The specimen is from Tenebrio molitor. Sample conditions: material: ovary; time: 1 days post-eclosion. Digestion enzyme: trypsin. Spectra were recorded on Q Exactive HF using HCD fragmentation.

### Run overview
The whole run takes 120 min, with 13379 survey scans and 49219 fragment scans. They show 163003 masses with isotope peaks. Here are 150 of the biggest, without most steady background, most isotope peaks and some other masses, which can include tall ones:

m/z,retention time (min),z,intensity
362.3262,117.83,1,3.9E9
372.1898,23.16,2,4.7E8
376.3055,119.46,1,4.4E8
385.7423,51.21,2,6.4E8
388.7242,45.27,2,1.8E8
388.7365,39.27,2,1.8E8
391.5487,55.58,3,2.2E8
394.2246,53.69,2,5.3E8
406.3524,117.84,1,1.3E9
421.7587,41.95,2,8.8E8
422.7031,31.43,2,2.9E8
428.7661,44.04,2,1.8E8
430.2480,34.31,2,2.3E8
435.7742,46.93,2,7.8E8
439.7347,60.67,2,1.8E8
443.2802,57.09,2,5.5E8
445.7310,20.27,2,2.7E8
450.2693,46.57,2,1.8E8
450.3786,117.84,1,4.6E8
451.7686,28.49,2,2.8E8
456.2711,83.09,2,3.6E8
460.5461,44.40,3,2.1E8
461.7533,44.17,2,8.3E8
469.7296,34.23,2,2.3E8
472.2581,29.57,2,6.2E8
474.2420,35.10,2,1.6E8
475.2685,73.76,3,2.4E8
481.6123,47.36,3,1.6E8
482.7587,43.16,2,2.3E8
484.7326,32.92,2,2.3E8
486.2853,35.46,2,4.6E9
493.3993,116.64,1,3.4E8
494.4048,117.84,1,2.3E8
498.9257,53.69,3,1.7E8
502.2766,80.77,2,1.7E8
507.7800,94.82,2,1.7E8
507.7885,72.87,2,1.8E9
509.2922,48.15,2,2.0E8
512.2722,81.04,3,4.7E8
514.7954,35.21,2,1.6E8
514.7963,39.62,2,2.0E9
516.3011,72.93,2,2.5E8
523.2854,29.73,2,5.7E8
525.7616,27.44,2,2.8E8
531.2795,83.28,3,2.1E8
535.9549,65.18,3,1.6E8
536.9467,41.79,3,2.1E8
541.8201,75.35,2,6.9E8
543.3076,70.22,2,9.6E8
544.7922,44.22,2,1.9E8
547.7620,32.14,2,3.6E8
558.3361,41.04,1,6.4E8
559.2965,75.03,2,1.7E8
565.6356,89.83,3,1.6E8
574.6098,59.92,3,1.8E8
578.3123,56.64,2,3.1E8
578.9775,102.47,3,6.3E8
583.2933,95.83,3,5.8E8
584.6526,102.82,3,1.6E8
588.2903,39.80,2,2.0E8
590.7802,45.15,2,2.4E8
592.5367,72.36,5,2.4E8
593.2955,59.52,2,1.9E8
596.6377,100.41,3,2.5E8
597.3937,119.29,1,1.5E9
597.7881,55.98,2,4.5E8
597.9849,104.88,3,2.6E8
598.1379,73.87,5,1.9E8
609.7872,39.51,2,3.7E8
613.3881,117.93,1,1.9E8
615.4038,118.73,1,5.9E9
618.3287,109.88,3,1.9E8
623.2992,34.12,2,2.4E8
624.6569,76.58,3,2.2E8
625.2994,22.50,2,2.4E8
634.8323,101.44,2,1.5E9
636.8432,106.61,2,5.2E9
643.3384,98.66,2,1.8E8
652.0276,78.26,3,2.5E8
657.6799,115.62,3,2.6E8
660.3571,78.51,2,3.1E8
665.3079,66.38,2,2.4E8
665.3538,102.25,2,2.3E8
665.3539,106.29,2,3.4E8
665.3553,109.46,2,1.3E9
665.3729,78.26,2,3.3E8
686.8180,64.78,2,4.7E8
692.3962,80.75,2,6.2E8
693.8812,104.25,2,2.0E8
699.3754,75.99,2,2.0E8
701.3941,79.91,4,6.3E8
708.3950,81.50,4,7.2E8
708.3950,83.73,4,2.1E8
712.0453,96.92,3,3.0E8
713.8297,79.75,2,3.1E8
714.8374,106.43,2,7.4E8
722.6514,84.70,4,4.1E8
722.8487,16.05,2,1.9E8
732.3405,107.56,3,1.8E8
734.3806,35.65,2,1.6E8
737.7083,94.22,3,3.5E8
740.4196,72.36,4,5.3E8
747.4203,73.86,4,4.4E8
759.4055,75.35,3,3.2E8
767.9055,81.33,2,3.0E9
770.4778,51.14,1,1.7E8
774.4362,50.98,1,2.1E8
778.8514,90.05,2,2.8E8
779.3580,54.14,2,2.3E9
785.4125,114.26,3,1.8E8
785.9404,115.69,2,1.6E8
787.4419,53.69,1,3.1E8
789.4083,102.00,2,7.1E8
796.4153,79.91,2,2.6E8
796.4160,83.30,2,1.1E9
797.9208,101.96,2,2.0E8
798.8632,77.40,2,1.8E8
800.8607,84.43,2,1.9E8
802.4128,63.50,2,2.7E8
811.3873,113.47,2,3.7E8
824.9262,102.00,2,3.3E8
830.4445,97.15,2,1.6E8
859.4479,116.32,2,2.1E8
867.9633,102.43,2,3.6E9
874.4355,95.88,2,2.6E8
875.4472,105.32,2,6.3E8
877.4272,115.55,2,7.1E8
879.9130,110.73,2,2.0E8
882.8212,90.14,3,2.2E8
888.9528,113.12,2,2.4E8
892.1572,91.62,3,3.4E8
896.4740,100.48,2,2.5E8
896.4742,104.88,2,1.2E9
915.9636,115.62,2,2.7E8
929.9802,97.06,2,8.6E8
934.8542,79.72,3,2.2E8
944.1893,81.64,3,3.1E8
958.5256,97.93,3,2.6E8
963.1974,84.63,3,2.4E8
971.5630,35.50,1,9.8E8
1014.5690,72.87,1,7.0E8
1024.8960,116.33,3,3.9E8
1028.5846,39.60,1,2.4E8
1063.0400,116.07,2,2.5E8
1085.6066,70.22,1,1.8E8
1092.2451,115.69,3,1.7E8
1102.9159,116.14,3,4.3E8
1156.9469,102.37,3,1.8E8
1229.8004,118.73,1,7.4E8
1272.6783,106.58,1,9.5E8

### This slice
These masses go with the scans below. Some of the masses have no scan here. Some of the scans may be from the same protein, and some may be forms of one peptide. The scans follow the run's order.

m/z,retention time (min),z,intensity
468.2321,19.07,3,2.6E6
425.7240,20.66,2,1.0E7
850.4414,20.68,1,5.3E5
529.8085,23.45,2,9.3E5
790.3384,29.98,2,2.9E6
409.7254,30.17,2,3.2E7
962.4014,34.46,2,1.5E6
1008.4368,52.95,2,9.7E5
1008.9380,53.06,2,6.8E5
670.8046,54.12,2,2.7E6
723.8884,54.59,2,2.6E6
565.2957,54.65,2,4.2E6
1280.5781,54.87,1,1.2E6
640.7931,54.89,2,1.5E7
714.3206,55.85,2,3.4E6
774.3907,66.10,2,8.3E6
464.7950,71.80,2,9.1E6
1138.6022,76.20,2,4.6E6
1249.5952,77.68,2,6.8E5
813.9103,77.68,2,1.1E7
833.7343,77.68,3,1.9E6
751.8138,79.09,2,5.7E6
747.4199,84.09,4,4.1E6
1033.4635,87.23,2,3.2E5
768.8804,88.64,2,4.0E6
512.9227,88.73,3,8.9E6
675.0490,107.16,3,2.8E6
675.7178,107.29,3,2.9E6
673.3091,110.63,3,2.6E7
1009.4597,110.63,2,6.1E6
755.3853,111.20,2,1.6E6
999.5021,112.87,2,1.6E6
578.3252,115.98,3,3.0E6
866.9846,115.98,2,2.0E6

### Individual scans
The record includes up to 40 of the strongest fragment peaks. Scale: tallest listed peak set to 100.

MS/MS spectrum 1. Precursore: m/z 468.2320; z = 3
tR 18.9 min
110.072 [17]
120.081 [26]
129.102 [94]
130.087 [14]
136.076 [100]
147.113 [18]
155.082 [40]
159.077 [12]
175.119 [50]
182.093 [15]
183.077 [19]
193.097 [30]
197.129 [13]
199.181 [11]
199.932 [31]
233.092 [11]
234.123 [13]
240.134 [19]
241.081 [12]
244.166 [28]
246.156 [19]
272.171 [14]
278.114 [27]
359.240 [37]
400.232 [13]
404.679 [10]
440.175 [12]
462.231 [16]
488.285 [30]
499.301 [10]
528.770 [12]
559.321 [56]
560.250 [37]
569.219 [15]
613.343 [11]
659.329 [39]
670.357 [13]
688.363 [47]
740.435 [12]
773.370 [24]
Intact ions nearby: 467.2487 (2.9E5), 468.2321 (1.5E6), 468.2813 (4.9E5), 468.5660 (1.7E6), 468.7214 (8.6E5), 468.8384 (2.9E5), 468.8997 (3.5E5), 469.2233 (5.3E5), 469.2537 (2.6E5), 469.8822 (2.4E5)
Candidates, best first:
  QAEEEKEAELAR - near certain, 99%
From: Uncharacterized protein (GEV33_007844, A0A8J6HA49)
Assignments:
mz,ion
559.32,y5
175.12,y1
688.36,y6
359.24,y3
488.29,y4
183.08,b2-NH3
246.16,y2
462.23,precursor-H2O^3
569.22,b5-H2O
182.09,b2-H2O
670.36,y6-H2O
440.18,b4-H2O
528.77,y9-H2O^2

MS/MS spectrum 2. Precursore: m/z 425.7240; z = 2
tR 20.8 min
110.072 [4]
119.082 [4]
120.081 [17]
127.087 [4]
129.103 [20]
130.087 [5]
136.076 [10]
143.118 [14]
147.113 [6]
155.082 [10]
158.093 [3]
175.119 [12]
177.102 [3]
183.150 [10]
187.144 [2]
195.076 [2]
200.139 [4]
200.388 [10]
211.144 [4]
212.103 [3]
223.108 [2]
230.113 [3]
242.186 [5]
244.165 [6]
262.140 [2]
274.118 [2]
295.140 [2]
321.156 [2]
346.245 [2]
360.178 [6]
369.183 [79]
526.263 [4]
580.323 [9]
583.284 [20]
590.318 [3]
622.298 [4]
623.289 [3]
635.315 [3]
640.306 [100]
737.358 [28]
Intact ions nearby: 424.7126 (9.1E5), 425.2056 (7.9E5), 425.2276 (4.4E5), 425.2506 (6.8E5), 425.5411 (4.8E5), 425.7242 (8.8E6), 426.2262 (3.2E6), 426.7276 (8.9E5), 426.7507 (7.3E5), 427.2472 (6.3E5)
Candidates, best first:
  LPGGTSYR - near certain, 99%
From: Uncharacterized protein (GEV33_007844, A0A8J6HA49)
Assignments:
mz,ion
640.31,y6
369.18,y7^2
737.36,y7
583.28,y5
175.12,y1
183.15,a2
136.08,immonium Y
155.08,internal PG
360.18,y7-H2O^2
526.26,y4
211.14,b2
127.09,internal PG-CO
622.30,y6-H2O
158.09,y1-NH3
212.10,internal PGG
321.16,y2-NH3

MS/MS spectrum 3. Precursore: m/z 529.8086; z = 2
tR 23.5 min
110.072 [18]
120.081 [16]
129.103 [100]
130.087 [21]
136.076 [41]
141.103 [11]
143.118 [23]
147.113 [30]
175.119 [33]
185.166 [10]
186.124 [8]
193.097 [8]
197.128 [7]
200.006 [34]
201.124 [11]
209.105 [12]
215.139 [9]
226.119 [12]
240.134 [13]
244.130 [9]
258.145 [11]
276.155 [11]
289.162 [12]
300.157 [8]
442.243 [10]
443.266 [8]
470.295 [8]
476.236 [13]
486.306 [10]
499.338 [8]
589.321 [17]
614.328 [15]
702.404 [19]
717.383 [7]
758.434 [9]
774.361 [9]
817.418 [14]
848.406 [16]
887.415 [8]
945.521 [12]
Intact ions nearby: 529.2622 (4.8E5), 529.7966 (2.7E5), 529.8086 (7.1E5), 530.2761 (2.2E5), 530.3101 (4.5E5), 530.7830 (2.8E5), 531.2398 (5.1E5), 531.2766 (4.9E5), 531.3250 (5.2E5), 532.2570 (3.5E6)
Candidates, best first:
  IDKLIAEEK - near certain, 99%
From: Saposin (GEV33_010019, A0A8J6HE80)
Assignments:
mz,ion
129.10,y1-H2O
147.11,y1
130.09,y1-NH3
702.40,y6
589.32,y5
476.24,y4
945.52,y8
276.16,y2
258.15,y2-H2O
201.12,a2
470.30,b4

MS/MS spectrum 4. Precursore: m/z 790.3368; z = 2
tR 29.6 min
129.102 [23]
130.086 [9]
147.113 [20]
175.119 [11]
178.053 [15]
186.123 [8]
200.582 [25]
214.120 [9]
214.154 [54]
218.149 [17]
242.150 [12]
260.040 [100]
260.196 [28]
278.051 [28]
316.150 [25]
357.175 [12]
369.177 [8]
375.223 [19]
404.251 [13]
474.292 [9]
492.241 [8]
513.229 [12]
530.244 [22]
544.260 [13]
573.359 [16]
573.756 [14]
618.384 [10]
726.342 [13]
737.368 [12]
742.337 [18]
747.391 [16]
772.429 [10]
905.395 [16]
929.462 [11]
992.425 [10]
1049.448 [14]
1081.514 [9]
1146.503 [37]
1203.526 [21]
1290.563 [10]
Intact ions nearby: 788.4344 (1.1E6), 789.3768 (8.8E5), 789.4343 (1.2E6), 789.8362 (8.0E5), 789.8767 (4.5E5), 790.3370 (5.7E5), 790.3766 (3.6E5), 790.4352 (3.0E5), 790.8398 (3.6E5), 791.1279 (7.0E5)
Candidates, best first:
  SSNSGPGSYSYSTER picked at isotope +1 - near certain, 98%
From: Uncharacterized protein (GEV33_007844, A0A8J6HA49)
Assignments:
mz,ion
1146.50,y10
1203.53,y11
742.34,y6
905.40,y7
573.76,y10^2
1049.45,y9
175.12,y1
1290.56,y12
992.43,y8
492.24,y4

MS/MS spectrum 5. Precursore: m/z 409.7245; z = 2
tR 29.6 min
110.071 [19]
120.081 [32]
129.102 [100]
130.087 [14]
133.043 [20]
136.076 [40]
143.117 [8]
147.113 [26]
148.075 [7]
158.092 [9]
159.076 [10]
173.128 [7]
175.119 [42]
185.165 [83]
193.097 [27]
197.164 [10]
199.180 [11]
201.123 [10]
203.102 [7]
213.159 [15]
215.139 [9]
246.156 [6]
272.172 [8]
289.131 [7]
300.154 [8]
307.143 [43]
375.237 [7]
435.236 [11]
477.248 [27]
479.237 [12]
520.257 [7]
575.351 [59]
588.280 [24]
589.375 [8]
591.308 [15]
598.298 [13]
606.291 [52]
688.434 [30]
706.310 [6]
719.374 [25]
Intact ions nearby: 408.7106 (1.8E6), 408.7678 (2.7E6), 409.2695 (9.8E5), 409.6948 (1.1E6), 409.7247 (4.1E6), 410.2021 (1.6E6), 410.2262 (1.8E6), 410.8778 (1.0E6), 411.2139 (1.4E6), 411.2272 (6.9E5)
Candidates, best first:
  VLEGLC[+57.0215]K - very likely, 95%
From: Saposin (GEV33_010019, A0A8J6HE80)
Assignments:
mz,ion
129.10,y1-H2O
185.17,a2
606.29,y5
307.14,y2
477.25,y4
147.11,y1
719.37,y6
588.28,y5-H2O
133.04,immonium C(cam)
213.16,b2
130.09,y1-NH3
300.15,internal LEG
289.13,y2-H2O

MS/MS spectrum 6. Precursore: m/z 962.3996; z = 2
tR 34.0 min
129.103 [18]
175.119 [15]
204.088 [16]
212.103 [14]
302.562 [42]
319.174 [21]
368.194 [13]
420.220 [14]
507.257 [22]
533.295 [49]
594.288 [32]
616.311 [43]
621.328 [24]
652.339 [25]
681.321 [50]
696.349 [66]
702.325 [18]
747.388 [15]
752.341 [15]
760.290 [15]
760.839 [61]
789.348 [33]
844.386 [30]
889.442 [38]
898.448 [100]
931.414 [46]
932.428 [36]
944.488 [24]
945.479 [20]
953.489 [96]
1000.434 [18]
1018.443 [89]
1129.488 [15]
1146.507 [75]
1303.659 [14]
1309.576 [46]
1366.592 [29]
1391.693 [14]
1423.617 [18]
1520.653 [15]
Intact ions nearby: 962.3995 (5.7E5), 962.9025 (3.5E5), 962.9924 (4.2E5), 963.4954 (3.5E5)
Candidates, best first:
  SSGDGPGGYQSSYSSSTSGR - near certain, 99%
From: Uncharacterized protein (GEV33_007844, A0A8J6HA49)
Assignments:
mz,ion
1018.44,y10
1146.51,y11
760.84,y15^2
681.32,y7
1309.58,y12
931.41,y9
789.35,y16^2
594.29,y6
844.39,y8
1366.59,y13
507.26,y5
319.17,y3
1000.43,y10-H2O
1423.62,y14
175.12,y1
1520.65,y15
1129.49,y11-NH3
760.29,b9-H2O
420.22,y4
212.10,internal GPG

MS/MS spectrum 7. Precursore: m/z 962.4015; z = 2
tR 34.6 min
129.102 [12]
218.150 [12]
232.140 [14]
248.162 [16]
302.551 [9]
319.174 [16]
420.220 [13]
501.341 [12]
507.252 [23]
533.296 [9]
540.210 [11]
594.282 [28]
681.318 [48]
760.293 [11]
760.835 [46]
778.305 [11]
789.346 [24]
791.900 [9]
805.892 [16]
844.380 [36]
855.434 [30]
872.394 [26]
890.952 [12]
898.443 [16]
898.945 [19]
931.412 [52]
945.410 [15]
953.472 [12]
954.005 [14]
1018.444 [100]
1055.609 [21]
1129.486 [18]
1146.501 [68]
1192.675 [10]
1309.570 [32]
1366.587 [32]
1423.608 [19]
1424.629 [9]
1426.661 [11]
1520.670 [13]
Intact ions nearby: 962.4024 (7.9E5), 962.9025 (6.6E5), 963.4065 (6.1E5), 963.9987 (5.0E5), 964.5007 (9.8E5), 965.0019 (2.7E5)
The same precursor as scan 6. Recurring here: scan 6's y10, y11, y12, y13, y14, y15, y15^2 and y16^2.
Candidates, best first:
  SSGDGPGGYQSSYSSSTSGR - near certain, 99%
From: Uncharacterized protein (GEV33_007844, A0A8J6HA49)
Assignments:
mz,ion
1018.44,y10
1146.50,y11
931.41,y9
681.32,y7
760.84,y15^2
844.38,y8
1309.57,y12
1366.59,y13
594.28,y6
789.35,y16^2
507.25,y5
1423.61,y14
1129.49,y11-NH3
319.17,y3
232.14,y2
1520.67,y15
420.22,y4
778.31,b9
540.21,b7-H2O
760.29,b9-H2O

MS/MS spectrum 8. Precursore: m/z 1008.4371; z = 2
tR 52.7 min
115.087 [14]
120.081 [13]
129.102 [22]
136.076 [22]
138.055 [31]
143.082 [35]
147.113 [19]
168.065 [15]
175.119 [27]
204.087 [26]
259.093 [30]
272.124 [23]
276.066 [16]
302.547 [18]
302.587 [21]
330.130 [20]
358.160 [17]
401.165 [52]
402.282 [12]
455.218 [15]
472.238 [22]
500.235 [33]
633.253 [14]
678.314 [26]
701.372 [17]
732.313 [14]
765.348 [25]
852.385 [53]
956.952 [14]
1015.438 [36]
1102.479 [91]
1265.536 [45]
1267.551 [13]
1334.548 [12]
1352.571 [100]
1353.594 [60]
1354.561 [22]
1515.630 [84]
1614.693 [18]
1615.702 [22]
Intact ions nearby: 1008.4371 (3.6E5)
Candidates, best first:
  AAEEVYSYSYSSSNQSSR picked at isotope +1 - near certain, 99%
From: Uncharacterized protein (GEV33_007844, A0A8J6HA49)
Assignments:
mz,ion
1352.57,y12
1102.48,y10
1515.63,y13
852.39,y8
401.17,b4
1265.54,y11
1015.44,y9
143.08,b2
500.24,b5
259.09,internal EE
175.12,y1
678.31,y6
765.35,y7
272.12,b3
1615.70,y14+i
136.08,immonium Y
472.24,a5
330.13,internal AEE
1614.69,y14
358.16,internal EEV
732.31,b7-H2O
115.09,a2
1334.55,y12-H2O

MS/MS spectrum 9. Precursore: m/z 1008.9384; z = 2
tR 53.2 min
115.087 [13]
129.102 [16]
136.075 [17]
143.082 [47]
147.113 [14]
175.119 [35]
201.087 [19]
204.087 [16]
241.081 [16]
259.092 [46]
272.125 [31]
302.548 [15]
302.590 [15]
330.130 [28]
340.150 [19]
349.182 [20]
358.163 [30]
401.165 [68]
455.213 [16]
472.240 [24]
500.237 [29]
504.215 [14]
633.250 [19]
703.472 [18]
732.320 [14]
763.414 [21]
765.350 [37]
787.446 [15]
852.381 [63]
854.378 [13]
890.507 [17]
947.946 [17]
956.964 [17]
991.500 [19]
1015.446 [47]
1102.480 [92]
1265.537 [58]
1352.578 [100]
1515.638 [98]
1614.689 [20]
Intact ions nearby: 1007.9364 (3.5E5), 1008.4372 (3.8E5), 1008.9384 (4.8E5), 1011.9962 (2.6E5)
Candidates, best first:
  AAEEVYSYSYSSSNQSSR picked at isotope +2 - near certain, 99%
From: Uncharacterized protein (GEV33_007844, A0A8J6HA49)
Assignments:
mz,ion
1352.58,y12
1515.64,y13
1102.48,y10
401.17,b4
852.38,y8
1265.54,y11
143.08,b2
1015.45,y9
259.09,internal EE
765.35,y7
175.12,y1
272.13,b3
358.16,internal EEV
500.24,b5
330.13,internal AEE
472.24,a5
349.18,y3
1614.69,y14
201.09,internal AE
340.15,internal EEV-H2O
136.08,immonium Y
241.08,internal EE-H2O
732.32,b7-H2O
115.09,a2

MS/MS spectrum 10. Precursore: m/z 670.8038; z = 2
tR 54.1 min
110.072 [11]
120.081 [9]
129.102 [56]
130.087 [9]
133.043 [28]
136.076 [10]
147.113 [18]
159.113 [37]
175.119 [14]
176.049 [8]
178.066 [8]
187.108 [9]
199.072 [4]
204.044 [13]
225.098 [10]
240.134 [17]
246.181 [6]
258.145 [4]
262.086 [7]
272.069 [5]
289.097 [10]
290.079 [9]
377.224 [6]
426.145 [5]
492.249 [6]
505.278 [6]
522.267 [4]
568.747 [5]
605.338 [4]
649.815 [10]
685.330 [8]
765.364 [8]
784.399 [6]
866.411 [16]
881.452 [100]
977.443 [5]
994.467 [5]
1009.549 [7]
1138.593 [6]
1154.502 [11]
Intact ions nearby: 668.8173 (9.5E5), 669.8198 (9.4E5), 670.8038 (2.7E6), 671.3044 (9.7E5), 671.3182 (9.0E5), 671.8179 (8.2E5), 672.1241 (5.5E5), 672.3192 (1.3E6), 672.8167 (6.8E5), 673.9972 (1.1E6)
Candidates, best first:
  SVC[+57.0215]QTC[+57.0215]LDMVK - near certain, 99%
From: Saposin (GEV33_010019, A0A8J6HE80)
Assignments:
mz,ion
129.10,y1-H2O
159.11,a2
133.04,immonium C(cam)
147.11,y1
866.41,y7
1154.50,y9
130.09,y1-NH3
187.11,b2
765.36,y6
492.25,y4
246.18,y2
377.22,y3
977.44,y8-NH3
994.47,y8
568.75,y9-H2O^2
605.34,y5

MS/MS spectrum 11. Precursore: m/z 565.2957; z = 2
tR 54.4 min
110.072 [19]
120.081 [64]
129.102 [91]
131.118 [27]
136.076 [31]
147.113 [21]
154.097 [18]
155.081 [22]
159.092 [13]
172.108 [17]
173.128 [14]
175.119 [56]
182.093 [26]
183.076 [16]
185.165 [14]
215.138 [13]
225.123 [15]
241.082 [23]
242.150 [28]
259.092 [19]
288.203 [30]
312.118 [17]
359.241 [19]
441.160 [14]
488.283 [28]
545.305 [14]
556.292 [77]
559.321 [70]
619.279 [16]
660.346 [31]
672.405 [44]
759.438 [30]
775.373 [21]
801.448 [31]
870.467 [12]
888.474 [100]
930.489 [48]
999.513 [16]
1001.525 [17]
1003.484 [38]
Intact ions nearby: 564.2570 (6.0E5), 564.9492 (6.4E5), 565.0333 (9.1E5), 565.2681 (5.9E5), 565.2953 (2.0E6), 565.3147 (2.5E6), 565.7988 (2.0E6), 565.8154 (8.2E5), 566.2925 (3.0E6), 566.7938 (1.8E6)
Candidates, best first:
  QAEELAELAR - near certain, 99%
From: Uncharacterized protein (GEV33_007844, A0A8J6HA49)
Assignments:
mz,ion
556.29,precursor-H2O^2
559.32,y5
175.12,y1
930.49,y8
672.41,y6
801.45,y7
488.28,y4
182.09,b2-H2O
359.24,y3
312.12,b3-NH3
172.11,a2
1001.53,y9
183.08,b2-NH3
441.16,b4-NH3

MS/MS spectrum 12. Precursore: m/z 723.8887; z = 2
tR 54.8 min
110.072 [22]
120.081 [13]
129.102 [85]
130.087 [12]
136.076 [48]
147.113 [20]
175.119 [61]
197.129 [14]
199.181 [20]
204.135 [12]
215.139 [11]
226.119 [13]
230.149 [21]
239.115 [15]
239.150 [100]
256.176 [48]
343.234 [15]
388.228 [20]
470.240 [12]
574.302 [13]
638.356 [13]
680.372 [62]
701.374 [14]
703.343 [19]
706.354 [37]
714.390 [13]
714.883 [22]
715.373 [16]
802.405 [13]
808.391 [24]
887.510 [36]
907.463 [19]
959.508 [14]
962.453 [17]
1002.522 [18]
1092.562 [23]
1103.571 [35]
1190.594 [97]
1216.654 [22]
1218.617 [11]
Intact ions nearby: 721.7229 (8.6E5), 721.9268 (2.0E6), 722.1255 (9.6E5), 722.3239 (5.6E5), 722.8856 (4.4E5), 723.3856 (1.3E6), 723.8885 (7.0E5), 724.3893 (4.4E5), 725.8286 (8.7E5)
Candidates, best first:
  VRPWVAYSPTNR picked at isotope +1 - near certain, 99%
From: Uncharacterized protein (GEV33_007844, A0A8J6HA49)
Assignments:
mz,ion
239.15,b2-NH3
1190.59,y10
175.12,y1
136.08,immonium Y
256.18,b2
808.39,y7
907.46,y8
959.51,b8
470.24,y4-NH3

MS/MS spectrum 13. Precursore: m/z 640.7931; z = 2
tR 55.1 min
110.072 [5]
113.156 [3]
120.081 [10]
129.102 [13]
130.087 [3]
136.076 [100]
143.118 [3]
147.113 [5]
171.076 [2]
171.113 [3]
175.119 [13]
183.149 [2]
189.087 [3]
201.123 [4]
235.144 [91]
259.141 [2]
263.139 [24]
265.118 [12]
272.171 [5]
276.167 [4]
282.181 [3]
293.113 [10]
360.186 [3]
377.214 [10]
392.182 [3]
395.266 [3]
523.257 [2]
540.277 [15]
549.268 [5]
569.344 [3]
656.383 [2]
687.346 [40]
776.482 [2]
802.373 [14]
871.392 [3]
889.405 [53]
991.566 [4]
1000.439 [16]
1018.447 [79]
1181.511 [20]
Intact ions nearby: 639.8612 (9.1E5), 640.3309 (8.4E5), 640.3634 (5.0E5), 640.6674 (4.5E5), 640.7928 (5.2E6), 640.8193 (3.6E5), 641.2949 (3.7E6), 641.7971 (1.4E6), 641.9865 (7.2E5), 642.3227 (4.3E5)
Candidates, best first:
  VYESDFYTTR - near certain, 99%
From: Uncharacterized protein (GEV33_007844, A0A8J6HA49)
Assignments:
mz,ion
136.08,immonium Y
235.14,a2
1018.45,y8
889.41,y7
687.35,y5
263.14,b2
1181.51,y9
1000.44,y8-H2O
540.28,y4
802.37,y6
175.12,y1
265.12,internal YT
120.08,immonium F
293.11,internal YE
377.21,y3
276.17,y2
360.19,y3-NH3
392.18,b3
871.39,y7-H2O
259.14,y2-NH3
523.26,y4-NH3

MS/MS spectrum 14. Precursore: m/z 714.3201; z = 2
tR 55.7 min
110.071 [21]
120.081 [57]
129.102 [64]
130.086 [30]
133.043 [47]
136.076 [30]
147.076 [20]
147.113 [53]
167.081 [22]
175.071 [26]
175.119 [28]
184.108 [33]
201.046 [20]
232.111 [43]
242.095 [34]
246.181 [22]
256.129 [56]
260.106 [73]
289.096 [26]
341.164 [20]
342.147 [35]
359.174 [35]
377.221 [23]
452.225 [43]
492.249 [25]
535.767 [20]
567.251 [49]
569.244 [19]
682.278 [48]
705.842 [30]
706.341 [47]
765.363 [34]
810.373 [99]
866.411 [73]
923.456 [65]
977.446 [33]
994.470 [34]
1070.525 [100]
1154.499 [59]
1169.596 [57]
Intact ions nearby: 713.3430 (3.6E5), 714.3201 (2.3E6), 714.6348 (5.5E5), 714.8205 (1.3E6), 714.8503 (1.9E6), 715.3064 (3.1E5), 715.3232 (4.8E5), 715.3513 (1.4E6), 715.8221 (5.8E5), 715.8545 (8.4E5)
Relative to scan 10, this peptide measures about 87.03 Da heavier. The peaks in common include scan 10's y1, y2, y3, y4, y6, y7, y8 and y9.
Candidates, best first:
  SSVC[+57.0215]QTC[+57.0215]LDMVK - near certain, 99%
From: Saposin (GEV33_010019, A0A8J6HE80)
Assignments:
mz,ion
866.41,y7
129.10,y1-H2O
1154.50,y9
256.13,b3-H2O
147.11,y1
133.04,immonium C(cam)
994.47,y8
765.36,y6
977.45,y8-NH3
130.09,y1-NH3
175.07,b2
492.25,y4
377.22,y3
246.18,y2
147.08,a2
569.24,y9-NH3^2

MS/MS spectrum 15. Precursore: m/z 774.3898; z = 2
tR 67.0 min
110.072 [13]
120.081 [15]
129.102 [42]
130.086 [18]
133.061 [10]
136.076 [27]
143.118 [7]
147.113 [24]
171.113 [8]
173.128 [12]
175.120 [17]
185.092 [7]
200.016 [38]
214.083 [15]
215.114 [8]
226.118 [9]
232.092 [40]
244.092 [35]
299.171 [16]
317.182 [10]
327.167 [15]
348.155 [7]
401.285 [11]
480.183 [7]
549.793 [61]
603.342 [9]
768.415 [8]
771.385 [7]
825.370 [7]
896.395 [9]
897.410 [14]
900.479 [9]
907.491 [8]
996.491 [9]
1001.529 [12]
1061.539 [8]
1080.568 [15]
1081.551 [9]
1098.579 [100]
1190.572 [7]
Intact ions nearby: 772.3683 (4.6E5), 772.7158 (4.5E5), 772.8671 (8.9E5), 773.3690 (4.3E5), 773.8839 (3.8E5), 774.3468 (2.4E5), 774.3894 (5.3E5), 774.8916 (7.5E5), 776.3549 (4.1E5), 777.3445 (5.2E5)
Candidates, best first:
  DQLESNETQELIK picked at isotope +1 - likely, 65%
From: Saposin (GEV33_010019, A0A8J6HE80), if the peptide is right
Assignments:
mz,ion
129.10,y1-H2O
244.09,b2
147.11,y1
130.09,y1-NH3
1061.54,y9
1190.57,y10

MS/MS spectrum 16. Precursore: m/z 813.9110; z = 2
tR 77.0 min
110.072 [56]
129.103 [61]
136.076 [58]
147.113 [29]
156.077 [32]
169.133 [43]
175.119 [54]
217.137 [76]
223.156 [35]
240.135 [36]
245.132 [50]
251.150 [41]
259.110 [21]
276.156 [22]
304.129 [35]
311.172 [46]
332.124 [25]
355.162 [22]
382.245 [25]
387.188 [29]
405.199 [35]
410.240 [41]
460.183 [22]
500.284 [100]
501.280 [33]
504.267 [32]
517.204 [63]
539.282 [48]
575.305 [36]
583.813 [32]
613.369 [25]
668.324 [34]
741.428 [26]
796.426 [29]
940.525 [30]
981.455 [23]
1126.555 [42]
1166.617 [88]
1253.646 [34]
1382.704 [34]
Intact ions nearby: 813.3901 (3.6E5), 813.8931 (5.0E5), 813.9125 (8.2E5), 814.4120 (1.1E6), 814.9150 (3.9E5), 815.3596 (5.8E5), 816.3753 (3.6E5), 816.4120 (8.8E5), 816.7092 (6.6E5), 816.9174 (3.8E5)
Candidates, best first:
  IMESPEQAQLPIDR - near certain, 99%
From: Saposin (GEV33_010019, A0A8J6HE80)
Assignments:
mz,ion
500.28,y4
1166.62,y10
217.14,a2
175.12,y1
245.13,b2
410.24,internal AQLP
575.31,y10-NH3^2
1253.65,y11
1382.70,y12
583.81,y10^2
940.53,y8
741.43,y6
613.37,y5
355.16,internal PEQ

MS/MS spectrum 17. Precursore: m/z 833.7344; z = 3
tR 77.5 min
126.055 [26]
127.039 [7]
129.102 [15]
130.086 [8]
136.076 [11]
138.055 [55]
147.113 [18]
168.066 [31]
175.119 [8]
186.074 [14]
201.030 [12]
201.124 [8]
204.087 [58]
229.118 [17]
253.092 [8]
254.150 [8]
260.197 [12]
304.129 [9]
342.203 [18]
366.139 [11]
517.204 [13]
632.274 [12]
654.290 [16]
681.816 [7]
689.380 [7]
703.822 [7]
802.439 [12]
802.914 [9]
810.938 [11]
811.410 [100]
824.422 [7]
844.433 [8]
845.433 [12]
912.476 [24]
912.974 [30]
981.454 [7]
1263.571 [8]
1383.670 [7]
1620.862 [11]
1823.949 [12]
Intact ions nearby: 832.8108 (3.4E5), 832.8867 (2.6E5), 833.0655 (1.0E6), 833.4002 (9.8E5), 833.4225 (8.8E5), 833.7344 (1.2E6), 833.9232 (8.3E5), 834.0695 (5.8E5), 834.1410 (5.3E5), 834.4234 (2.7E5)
Candidates, best first:
  DLLVANTTVDEFKR, glycosylated (about 876 Da of glycan, composition uncertain), taking the precursor as the M+2 isotope peak - very likely, 90%
From: Saposin (GEV33_010019, A0A8J6HE80)
Assignments:
mz,ion
811.41,b8-NH3
204.09,HexNAc oxonium
138.06,HexNAc fragment oxonium
168.07,HexNAc-2H2O oxonium
912.97,Y1^2+i
912.48,Y1^2
342.20,b3
229.12,b2
186.07,HexNAc-H2O oxonium
1823.95,Y1
366.14,HexHexNAc oxonium
810.94,Y0^2
1620.86,Y0
201.12,a2
175.12,y1

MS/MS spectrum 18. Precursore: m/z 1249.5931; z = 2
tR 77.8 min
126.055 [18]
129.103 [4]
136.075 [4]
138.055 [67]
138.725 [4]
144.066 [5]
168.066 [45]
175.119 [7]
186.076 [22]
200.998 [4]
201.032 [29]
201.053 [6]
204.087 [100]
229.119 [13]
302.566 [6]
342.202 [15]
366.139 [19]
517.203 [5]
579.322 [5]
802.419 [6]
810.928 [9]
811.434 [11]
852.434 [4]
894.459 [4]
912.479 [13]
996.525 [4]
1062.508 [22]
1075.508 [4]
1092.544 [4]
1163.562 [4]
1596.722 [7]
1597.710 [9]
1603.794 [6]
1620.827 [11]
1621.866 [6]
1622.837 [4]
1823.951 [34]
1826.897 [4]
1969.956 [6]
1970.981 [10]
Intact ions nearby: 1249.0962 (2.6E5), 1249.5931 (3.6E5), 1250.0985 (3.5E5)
Candidates, best first:
  DLLVANTTVDEFKR with an N-glycan of about 876 Da, composition not settled, taking the precursor as the M+1 isotope peak - very likely, 90%
From: Saposin (GEV33_010019, A0A8J6HE80)
Assignments:
mz,ion
204.09,HexNAc oxonium
138.06,HexNAc fragment oxonium
168.07,HexNAc-2H2O oxonium
1823.95,Y1
186.08,HexNAc-H2O oxonium
366.14,HexHexNAc oxonium
342.20,b3
912.48,Y1^2
229.12,b2
811.43,b8-NH3
810.93,Y0^2
175.12,y1
144.07,HexNAc fragment oxonium
579.32,y4
894.46,y7
1163.56,y10-NH3
1092.54,y9-NH3

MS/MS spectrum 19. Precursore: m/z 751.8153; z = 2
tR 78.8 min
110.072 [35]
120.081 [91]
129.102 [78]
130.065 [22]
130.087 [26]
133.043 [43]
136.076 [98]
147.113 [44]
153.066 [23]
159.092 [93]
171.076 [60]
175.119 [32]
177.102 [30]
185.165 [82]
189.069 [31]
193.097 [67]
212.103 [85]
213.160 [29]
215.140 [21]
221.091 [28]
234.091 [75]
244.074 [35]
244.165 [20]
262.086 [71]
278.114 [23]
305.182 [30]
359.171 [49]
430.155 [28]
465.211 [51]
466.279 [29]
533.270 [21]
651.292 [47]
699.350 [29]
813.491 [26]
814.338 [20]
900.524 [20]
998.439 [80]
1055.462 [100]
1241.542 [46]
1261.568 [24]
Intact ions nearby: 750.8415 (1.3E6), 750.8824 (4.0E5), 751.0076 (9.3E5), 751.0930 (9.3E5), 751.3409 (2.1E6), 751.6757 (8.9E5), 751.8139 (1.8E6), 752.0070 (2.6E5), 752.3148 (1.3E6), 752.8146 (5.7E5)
Candidates, best first:
  C[+57.0215]TWGPSYWC[+57.0215]ASK - near certain, 99%
From: Saposin (GEV33_010019, A0A8J6HE80)
Assignments:
mz,ion
1055.46,y9
136.08,immonium Y
159.09,immonium W
998.44,y8
129.10,y1-H2O
234.09,a2
262.09,b2
465.21,y4
651.29,y5
1241.54,y10
147.11,y1
133.04,a1
244.07,b2-H2O
305.18,y3
430.16,b3-H2O
130.09,y1-NH3

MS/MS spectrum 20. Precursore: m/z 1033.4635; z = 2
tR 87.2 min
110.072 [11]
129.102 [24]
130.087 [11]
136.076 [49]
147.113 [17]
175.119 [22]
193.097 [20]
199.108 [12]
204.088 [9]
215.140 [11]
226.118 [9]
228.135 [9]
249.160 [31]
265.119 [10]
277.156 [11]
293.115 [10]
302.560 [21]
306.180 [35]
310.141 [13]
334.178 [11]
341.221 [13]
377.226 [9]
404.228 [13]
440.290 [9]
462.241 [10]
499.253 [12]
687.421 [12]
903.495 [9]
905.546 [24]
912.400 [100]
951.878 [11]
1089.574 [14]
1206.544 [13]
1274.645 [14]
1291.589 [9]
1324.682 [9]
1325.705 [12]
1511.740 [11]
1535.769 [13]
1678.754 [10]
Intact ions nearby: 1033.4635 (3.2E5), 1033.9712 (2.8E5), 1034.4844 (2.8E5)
Candidates, best first:
  ELPPDSSSVC[+57.0215]QTC[+57.0215]LDMVK - toss-up, 60%
From: Saposin (GEV33_010019, A0A8J6HE80), if the peptide is right
Assignments:
mz,ion
912.40,y16^2
129.10,y1-H2O
147.11,y1
310.14,internal PPD
130.09,y1-NH3
215.14,a2
377.23,y3

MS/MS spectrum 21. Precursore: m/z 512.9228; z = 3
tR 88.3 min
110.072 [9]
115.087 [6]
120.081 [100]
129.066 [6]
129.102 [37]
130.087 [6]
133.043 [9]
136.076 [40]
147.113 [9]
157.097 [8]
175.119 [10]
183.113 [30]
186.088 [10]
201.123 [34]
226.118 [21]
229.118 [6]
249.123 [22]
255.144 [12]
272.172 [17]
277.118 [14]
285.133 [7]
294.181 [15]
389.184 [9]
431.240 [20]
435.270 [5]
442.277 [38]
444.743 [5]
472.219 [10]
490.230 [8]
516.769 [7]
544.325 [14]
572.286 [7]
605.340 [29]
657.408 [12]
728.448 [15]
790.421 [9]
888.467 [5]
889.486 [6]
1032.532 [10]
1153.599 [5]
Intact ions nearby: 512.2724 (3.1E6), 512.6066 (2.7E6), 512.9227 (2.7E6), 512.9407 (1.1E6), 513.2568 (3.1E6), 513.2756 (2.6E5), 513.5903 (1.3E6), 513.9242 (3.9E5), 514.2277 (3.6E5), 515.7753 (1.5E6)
Candidates, best first:
  EVFEGSC[+57.0215]ALLHFK - near certain, 99%
From: Saposin (GEV33_010019, A0A8J6HE80)
Assignments:
mz,ion
120.08,immonium F
129.10,y1-H2O
201.12,a2
249.12,internal FE-CO
431.24,y3
294.18,y2
728.45,y6
544.33,y4
277.12,internal FE
657.41,y5
1032.53,y9
133.04,immonium C(cam)
147.11,y1
110.07,immonium H
516.77,y9^2
572.29,y10-H2O^2
285.13,internal HF
130.09,y1-NH3
229.12,b2
444.74,y7^2
435.27,internal ALLH
Apparently also in the isolation window: GVPQYTVGQYGIPR, 3+, precursor 512.27. Ions: b2 157.10, y1 175.12, y2 272.17, y4 442.28, y5 605.34, y7 790.42, y8 889.49, y10 1153.60

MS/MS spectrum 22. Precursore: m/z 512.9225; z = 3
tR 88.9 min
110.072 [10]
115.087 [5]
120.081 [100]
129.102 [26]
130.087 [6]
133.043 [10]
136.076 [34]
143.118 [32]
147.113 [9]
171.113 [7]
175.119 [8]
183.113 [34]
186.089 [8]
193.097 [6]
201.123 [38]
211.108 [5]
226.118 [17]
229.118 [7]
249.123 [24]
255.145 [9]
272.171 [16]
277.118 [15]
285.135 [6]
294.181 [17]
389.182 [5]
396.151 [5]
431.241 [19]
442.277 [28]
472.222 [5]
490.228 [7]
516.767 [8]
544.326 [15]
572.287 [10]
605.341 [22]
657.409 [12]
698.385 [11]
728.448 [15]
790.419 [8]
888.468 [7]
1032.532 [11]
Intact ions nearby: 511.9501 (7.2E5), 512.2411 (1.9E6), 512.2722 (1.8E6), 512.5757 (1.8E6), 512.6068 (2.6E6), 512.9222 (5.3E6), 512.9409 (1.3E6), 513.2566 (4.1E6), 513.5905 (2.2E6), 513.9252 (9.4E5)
The same precursor as scan 21. Recurring here: that scan's y1, y2, y3, y4, y5, y6, y9 and y9^2.
Candidates, best first:
  EVFEGSC[+57.0215]ALLHFK - near certain, 99%
From: Saposin (GEV33_010019, A0A8J6HE80)
Assignments:
mz,ion
120.08,immonium F
201.12,a2
129.10,y1-H2O
249.12,internal FE-CO
431.24,y3
294.18,y2
728.45,y6
544.33,y4
277.12,internal FE
657.41,y5
1032.53,y9
110.07,immonium H
572.29,y10-H2O^2
133.04,immonium C(cam)
147.11,y1
516.77,y9^2
229.12,b2
888.47,y7
285.14,internal HF
130.09,y1-NH3
211.11,b2-H2O

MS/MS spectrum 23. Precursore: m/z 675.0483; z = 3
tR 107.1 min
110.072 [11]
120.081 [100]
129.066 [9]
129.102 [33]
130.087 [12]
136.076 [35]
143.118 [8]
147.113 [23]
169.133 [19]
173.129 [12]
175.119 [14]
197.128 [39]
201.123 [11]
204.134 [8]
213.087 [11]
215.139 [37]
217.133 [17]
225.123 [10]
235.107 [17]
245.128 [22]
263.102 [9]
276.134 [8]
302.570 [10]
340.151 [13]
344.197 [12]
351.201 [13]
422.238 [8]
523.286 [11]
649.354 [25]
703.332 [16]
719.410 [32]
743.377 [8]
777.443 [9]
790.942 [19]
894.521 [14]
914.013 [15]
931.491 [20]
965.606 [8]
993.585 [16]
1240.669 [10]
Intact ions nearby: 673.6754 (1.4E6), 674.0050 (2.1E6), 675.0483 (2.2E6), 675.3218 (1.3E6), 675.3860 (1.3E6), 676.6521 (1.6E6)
Candidates, best first:
  VPFVPRPSLVPDPVTAFGK - near certain, 99%
From: Uncharacterized protein (GEV33_007844, A0A8J6HA49)
Assignments:
mz,ion
120.08,immonium F
197.13,b2
129.10,y1-H2O
719.41,y7
147.11,y1
245.13,internal PF
931.49,y9
790.94,y15^2
169.13,a2
217.13,internal PF-CO
993.59,b9
914.01,y17^2
351.20,y3
173.13,internal SL-CO
344.20,b3
130.09,y1-NH3
201.12,internal SL
523.29,y5
213.09,internal PD
422.24,y4
276.13,internal AFG
204.13,y2

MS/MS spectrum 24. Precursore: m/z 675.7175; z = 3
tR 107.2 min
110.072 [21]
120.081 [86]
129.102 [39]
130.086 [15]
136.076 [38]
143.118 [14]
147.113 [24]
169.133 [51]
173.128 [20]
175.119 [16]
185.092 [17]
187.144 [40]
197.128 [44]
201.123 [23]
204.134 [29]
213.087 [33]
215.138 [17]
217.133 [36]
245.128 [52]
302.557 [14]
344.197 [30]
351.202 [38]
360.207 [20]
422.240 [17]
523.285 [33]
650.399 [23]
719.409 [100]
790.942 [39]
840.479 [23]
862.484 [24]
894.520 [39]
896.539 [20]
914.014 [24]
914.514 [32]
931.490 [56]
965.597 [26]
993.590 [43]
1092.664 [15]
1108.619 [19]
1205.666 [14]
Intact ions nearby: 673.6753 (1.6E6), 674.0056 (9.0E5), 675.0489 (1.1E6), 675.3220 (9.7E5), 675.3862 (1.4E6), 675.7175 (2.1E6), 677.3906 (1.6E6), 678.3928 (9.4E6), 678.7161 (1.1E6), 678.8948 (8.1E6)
Candidates, best first:
  VPFVPRPSLVPDPVTAFGK picked at isotope +2 - near certain, 99%
From: Uncharacterized protein (GEV33_007844, A0A8J6HA49)
Assignments:
mz,ion
719.41,y7
120.08,immonium F
931.49,y9
245.13,internal PF
169.13,a2
197.13,b2
993.59,b9
790.94,y15^2
129.10,y1-H2O
351.20,y3
217.13,internal PF-CO
523.29,y5
213.09,internal PD
914.51,y17^2+i
344.20,b3
204.13,y2
965.60,a9
914.01,y17^2
147.11,y1
201.12,internal SL
650.40,internal PRPSLV
840.48,y16^2
173.13,internal SL-CO
360.21,y7^2
422.24,y4
185.09,internal PS
130.09,y1-NH3
1092.66,b10

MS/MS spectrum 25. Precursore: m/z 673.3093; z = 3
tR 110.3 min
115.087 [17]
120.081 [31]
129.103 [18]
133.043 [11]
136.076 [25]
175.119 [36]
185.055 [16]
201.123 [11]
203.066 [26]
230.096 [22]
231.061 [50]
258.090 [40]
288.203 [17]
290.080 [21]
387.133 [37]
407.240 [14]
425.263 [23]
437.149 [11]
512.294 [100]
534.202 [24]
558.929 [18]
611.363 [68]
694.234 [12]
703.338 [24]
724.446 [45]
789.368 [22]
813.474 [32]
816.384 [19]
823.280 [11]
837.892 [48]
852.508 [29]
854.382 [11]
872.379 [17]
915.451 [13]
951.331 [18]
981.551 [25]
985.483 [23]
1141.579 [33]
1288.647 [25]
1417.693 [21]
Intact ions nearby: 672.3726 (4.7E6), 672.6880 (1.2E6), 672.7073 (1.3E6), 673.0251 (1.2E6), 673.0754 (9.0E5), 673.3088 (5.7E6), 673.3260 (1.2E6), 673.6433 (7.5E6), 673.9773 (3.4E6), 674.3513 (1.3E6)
Candidates, best first:
  DDLPC[+57.0215]EFC[+57.0215]EQLVSHLR - near certain, 99%
From: Saposin (GEV33_010019, A0A8J6HE80)
Assignments:
mz,ion
512.29,y4
611.36,y5
231.06,b2
837.89,y13^2
724.45,y6
258.09,internal PC[+57.0215]
387.13,internal PC[+57.0215]E
175.12,y1
1141.58,y9
120.08,immonium F
852.51,y7
203.07,a2
981.55,y8
1288.65,y10
534.20,internal PC[+57.0215]EF
425.26,y3
789.37,y12^2
230.10,internal PC[+57.0215]-CO
290.08,internal C[+57.0215]E
1417.69,y11
558.93,y13^3
288.20,y2
694.23,internal PC[+57.0215]EFC[+57.0215]
133.04,immonium C(cam)
823.28,internal PC[+57.0215]EFC[+57.0215]E
437.15,internal C[+57.0215]EF

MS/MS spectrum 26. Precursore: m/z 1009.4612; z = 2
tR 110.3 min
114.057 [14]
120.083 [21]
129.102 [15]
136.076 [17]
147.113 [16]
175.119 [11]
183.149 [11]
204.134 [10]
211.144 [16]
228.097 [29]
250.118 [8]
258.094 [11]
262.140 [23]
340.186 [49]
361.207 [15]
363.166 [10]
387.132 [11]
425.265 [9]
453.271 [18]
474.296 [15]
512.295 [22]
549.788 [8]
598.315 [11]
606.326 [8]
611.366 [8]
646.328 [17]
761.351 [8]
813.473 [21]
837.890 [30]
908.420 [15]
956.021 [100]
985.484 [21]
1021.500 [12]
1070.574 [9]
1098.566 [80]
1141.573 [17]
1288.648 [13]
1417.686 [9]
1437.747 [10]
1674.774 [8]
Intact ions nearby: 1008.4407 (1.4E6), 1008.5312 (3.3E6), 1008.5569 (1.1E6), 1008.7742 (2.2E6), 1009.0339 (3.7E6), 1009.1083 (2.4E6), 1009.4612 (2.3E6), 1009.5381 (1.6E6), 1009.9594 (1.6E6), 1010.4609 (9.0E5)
The same neutral mass as scan 25, at another charge and at about the same time. Recurring here: scan 25's y1, y3, y4, y5, y9, y10, y11 and y13^2.
Candidates, best first:
  DDLPC[+57.0215]EFC[+57.0215]EQLVSHLR - near certain, 99%
From: Saposin (GEV33_010019, A0A8J6HE80)
Assignments:
mz,ion
837.89,y13^2
512.30,y4
120.08,immonium F
1141.57,y9
1288.65,y10
175.12,y1
1417.69,y11
425.27,y3
611.37,y5
1674.77,y13

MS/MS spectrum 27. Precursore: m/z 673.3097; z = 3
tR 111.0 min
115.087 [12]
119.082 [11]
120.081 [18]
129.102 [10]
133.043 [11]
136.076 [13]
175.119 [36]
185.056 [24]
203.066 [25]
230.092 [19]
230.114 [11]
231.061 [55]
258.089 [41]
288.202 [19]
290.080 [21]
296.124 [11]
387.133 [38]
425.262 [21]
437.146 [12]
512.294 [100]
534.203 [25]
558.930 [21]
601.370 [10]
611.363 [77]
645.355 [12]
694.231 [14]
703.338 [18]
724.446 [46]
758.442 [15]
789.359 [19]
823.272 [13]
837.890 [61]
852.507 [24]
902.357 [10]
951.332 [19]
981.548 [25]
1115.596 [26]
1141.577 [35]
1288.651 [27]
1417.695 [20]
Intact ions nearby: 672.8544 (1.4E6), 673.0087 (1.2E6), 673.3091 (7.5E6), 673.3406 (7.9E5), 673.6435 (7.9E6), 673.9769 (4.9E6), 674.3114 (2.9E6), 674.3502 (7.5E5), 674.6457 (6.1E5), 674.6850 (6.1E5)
The same neutral mass as scan 26, in a different charge state. Recurring here: scan 26's y1, y3, y4, y5, y9, y10, y11 and y13^2.
Candidates, best first:
  DDLPC[+57.0215]EFC[+57.0215]EQLVSHLR - near certain, 99%
From: Saposin (GEV33_010019, A0A8J6HE80)
Assignments:
mz,ion
512.29,y4
611.36,y5
837.89,y13^2
231.06,b2
724.45,y6
258.09,internal PC[+57.0215]
387.13,internal PC[+57.0215]E
175.12,y1
1141.58,y9
1288.65,y10
534.20,internal PC[+57.0215]EF
981.55,y8
203.07,a2
852.51,y7
290.08,internal C[+57.0215]E
425.26,y3
558.93,y13^3
1417.70,y11
288.20,y2
789.36,y12^2
120.08,immonium F
694.23,internal PC[+57.0215]EFC[+57.0215]
823.27,internal PC[+57.0215]EFC[+57.0215]E
437.15,internal C[+57.0215]EF
133.04,immonium C(cam)

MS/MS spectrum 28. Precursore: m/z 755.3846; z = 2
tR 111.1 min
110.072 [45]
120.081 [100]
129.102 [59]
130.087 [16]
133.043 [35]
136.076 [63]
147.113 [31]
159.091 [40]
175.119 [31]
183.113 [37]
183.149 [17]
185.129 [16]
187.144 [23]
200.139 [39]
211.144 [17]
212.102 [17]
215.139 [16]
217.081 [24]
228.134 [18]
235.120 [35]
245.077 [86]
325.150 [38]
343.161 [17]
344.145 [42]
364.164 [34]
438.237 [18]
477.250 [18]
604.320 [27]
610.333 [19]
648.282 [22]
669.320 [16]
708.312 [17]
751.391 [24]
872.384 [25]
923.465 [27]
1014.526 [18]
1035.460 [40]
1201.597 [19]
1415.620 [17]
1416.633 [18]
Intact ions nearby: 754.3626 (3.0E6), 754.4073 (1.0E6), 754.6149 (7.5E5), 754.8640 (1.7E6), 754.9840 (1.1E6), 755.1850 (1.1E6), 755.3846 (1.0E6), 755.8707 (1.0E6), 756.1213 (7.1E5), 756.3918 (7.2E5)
Candidates, best first:
  DEVLQGFLEIC[+57.0215]GK picked at isotope +2 - very likely, 90%
From: Saposin (GEV33_010019, A0A8J6HE80)
Assignments:
mz,ion
120.08,immonium F
245.08,b2
129.10,y1-H2O
344.15,b3
133.04,immonium C(cam)
364.16,y3
147.11,y1
923.47,y8
217.08,a2
477.25,y4
130.09,y1-NH3

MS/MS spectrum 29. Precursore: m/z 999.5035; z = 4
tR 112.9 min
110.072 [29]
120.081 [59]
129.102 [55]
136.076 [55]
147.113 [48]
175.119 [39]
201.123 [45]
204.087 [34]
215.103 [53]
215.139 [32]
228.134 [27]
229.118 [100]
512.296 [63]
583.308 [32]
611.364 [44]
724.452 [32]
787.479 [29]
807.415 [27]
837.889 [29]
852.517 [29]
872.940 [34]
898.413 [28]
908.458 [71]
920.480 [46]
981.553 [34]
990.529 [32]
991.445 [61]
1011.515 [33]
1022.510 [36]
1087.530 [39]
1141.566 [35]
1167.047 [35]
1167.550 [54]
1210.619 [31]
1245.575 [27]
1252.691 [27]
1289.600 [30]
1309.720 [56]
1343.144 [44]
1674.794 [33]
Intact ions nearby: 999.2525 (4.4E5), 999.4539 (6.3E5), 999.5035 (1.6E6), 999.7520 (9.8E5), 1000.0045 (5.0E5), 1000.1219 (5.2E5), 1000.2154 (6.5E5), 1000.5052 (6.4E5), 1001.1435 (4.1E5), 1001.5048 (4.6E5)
Candidates, best first:
  VEITPISHIGYVPVAGSQKDDLPC[+57.0215]EFC[+57.0215]EQLVSHLR picked at isotope +1 - very likely, 90%
From: Saposin (GEV33_010019, A0A8J6HE80)
Assignments:
mz,ion
229.12,b2
512.30,y4
120.08,immonium F
1309.72,b12
136.08,immonium Y
201.12,a2
611.36,y5
1343.14,y23^2
175.12,y1
1141.57,y9
981.55,y8
1674.79,y13
724.45,y6
215.14,internal IT
110.07,immonium H
852.52,y7
837.89,y13^2
228.13,internal VAG

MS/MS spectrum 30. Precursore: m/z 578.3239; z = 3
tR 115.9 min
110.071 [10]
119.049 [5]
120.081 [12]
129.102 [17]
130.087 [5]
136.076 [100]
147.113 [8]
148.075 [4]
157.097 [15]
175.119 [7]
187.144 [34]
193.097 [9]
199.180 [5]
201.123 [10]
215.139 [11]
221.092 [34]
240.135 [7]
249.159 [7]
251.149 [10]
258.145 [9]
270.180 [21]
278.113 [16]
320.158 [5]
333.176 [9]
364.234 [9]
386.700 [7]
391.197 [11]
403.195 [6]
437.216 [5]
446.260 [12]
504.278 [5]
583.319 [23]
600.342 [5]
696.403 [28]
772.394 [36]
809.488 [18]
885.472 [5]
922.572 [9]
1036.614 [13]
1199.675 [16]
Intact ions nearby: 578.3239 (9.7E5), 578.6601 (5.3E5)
Candidates, best first:
  YGVTIYNLIIHLADK - near certain, 99%
From: Saposin (GEV33_010019, A0A8J6HE80)
Assignments:
mz,ion
136.08,immonium Y
187.14,internal TI-CO
221.09,b2
696.40,y6
583.32,y5
809.49,y7
129.10,y1-H2O
1199.68,y10
278.11,internal YN
157.10,internal GV
1036.61,y9
446.26,y4
391.20,internal IYN
215.14,internal TI
201.12,internal VT
110.07,immonium H
251.15,internal IH
258.15,internal GVT
193.10,a2
364.23,internal IIH
922.57,y8
333.18,y3
147.11,y1
240.14,internal GVT-H2O
403.20,b4-H2O
600.34,y10^2
130.09,y1-NH3
504.28,internal IYNL
320.16,b3
437.22,internal HLAD

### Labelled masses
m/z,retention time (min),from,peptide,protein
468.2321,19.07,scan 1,QAEEEKEAELAR,Uncharacterized protein (A0A8J6HA49)
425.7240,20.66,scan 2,LPGGTSYR,Uncharacterized protein (A0A8J6HA49)
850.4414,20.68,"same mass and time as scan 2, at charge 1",LPGGTSYR,Uncharacterized protein (A0A8J6HA49)
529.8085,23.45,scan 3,IDKLIAEEK,Saposin (A0A8J6HE80)
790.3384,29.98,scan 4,SSNSGPGSYSYSTER picked at isotope +1,Uncharacterized protein (A0A8J6HA49)
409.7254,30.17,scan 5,VLEGLC[+57.0215]K,Saposin (A0A8J6HE80)
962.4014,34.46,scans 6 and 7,SSGDGPGGYQSSYSSSTSGR,Uncharacterized protein (A0A8J6HA49)
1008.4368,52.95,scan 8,AAEEVYSYSYSSSNQSSR picked at isotope +1,Uncharacterized protein (A0A8J6HA49)
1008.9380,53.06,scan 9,AAEEVYSYSYSSSNQSSR picked at isotope +2,Uncharacterized protein (A0A8J6HA49)
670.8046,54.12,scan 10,SVC[+57.0215]QTC[+57.0215]LDMVK,Saposin (A0A8J6HE80)
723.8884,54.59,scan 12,VRPWVAYSPTNR picked at isotope +1,Uncharacterized protein (A0A8J6HA49)
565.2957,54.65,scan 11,QAEELAELAR,Uncharacterized protein (A0A8J6HA49)
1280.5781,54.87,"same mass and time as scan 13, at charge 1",VYESDFYTTR,Uncharacterized protein (A0A8J6HA49)
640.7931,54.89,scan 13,VYESDFYTTR,Uncharacterized protein (A0A8J6HA49)
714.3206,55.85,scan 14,SSVC[+57.0215]QTC[+57.0215]LDMVK,Saposin (A0A8J6HE80)
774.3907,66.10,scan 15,DQLESNETQELIK picked at isotope +1 (uncertain),"Saposin (A0A8J6HE80), if the peptide is right"
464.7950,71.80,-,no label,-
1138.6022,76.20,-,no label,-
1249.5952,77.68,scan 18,"DLLVANTTVDEFKR carrying about 876 Da of N-glycan of unsettled composition, taking the precursor as the M+1 isotope peak",Saposin (A0A8J6HE80)
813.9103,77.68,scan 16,IMESPEQAQLPIDR,Saposin (A0A8J6HE80)
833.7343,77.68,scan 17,"DLLVANTTVDEFKR with an N-glycan of about 876 Da, composition not settled, taking the precursor as the M+2 isotope peak",Saposin (A0A8J6HE80)
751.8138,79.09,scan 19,C[+57.0215]TWGPSYWC[+57.0215]ASK,Saposin (A0A8J6HE80)
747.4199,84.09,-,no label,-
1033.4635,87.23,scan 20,ELPPDSSSVC[+57.0215]QTC[+57.0215]LDMVK (uncertain),"Saposin (A0A8J6HE80), if the peptide is right"
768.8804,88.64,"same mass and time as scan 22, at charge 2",EVFEGSC[+57.0215]ALLHFK,Saposin (A0A8J6HE80)
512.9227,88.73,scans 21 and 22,EVFEGSC[+57.0215]ALLHFK,Saposin (A0A8J6HE80)
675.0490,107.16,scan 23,VPFVPRPSLVPDPVTAFGK,Uncharacterized protein (A0A8J6HA49)
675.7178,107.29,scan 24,VPFVPRPSLVPDPVTAFGK picked at isotope +2,Uncharacterized protein (A0A8J6HA49)
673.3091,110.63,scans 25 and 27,DDLPC[+57.0215]EFC[+57.0215]EQLVSHLR,Saposin (A0A8J6HE80)
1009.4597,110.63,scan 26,DDLPC[+57.0215]EFC[+57.0215]EQLVSHLR,Saposin (A0A8J6HE80)
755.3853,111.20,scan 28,DEVLQGFLEIC[+57.0215]GK picked at isotope +2,Saposin (A0A8J6HE80)
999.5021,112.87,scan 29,VEITPISHIGYVPVAGSQKDDLPC[+57.0215]EFC[+57.0215]EQLVSHLR picked at isotope +1,Saposin (A0A8J6HE80)
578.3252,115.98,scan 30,YGVTIYNLIIHLADK,Saposin (A0A8J6HE80)
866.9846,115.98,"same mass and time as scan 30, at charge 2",YGVTIYNLIIHLADK,Saposin (A0A8J6HE80)

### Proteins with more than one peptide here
- Scans 1, 2, 4, 6, 7, 8, 9, 11, 12, 13, 23 and 24: 9 peptides of Uncharacterized protein (GEV33_007844, A0A8J6HA49). These scans cover residues 2-11, 35-53, 155-172, 194-208, 212-239, 291-302 and 466-487 of its 626 residues.
- Scans 3, 5, 10, 14, 16, 17, 18, 19, 21, 22, 25, 26, 27, 28, 29 and 30: 12 peptides of Saposin (GEV33_010019, A0A8J6HE80). These scans cover residues 145-156, 173-185, 227-235, 266-278, 327-382, 471-484, 842-856 and 884-895 of its 1342 residues. Scans 15 and 20 may belong here too.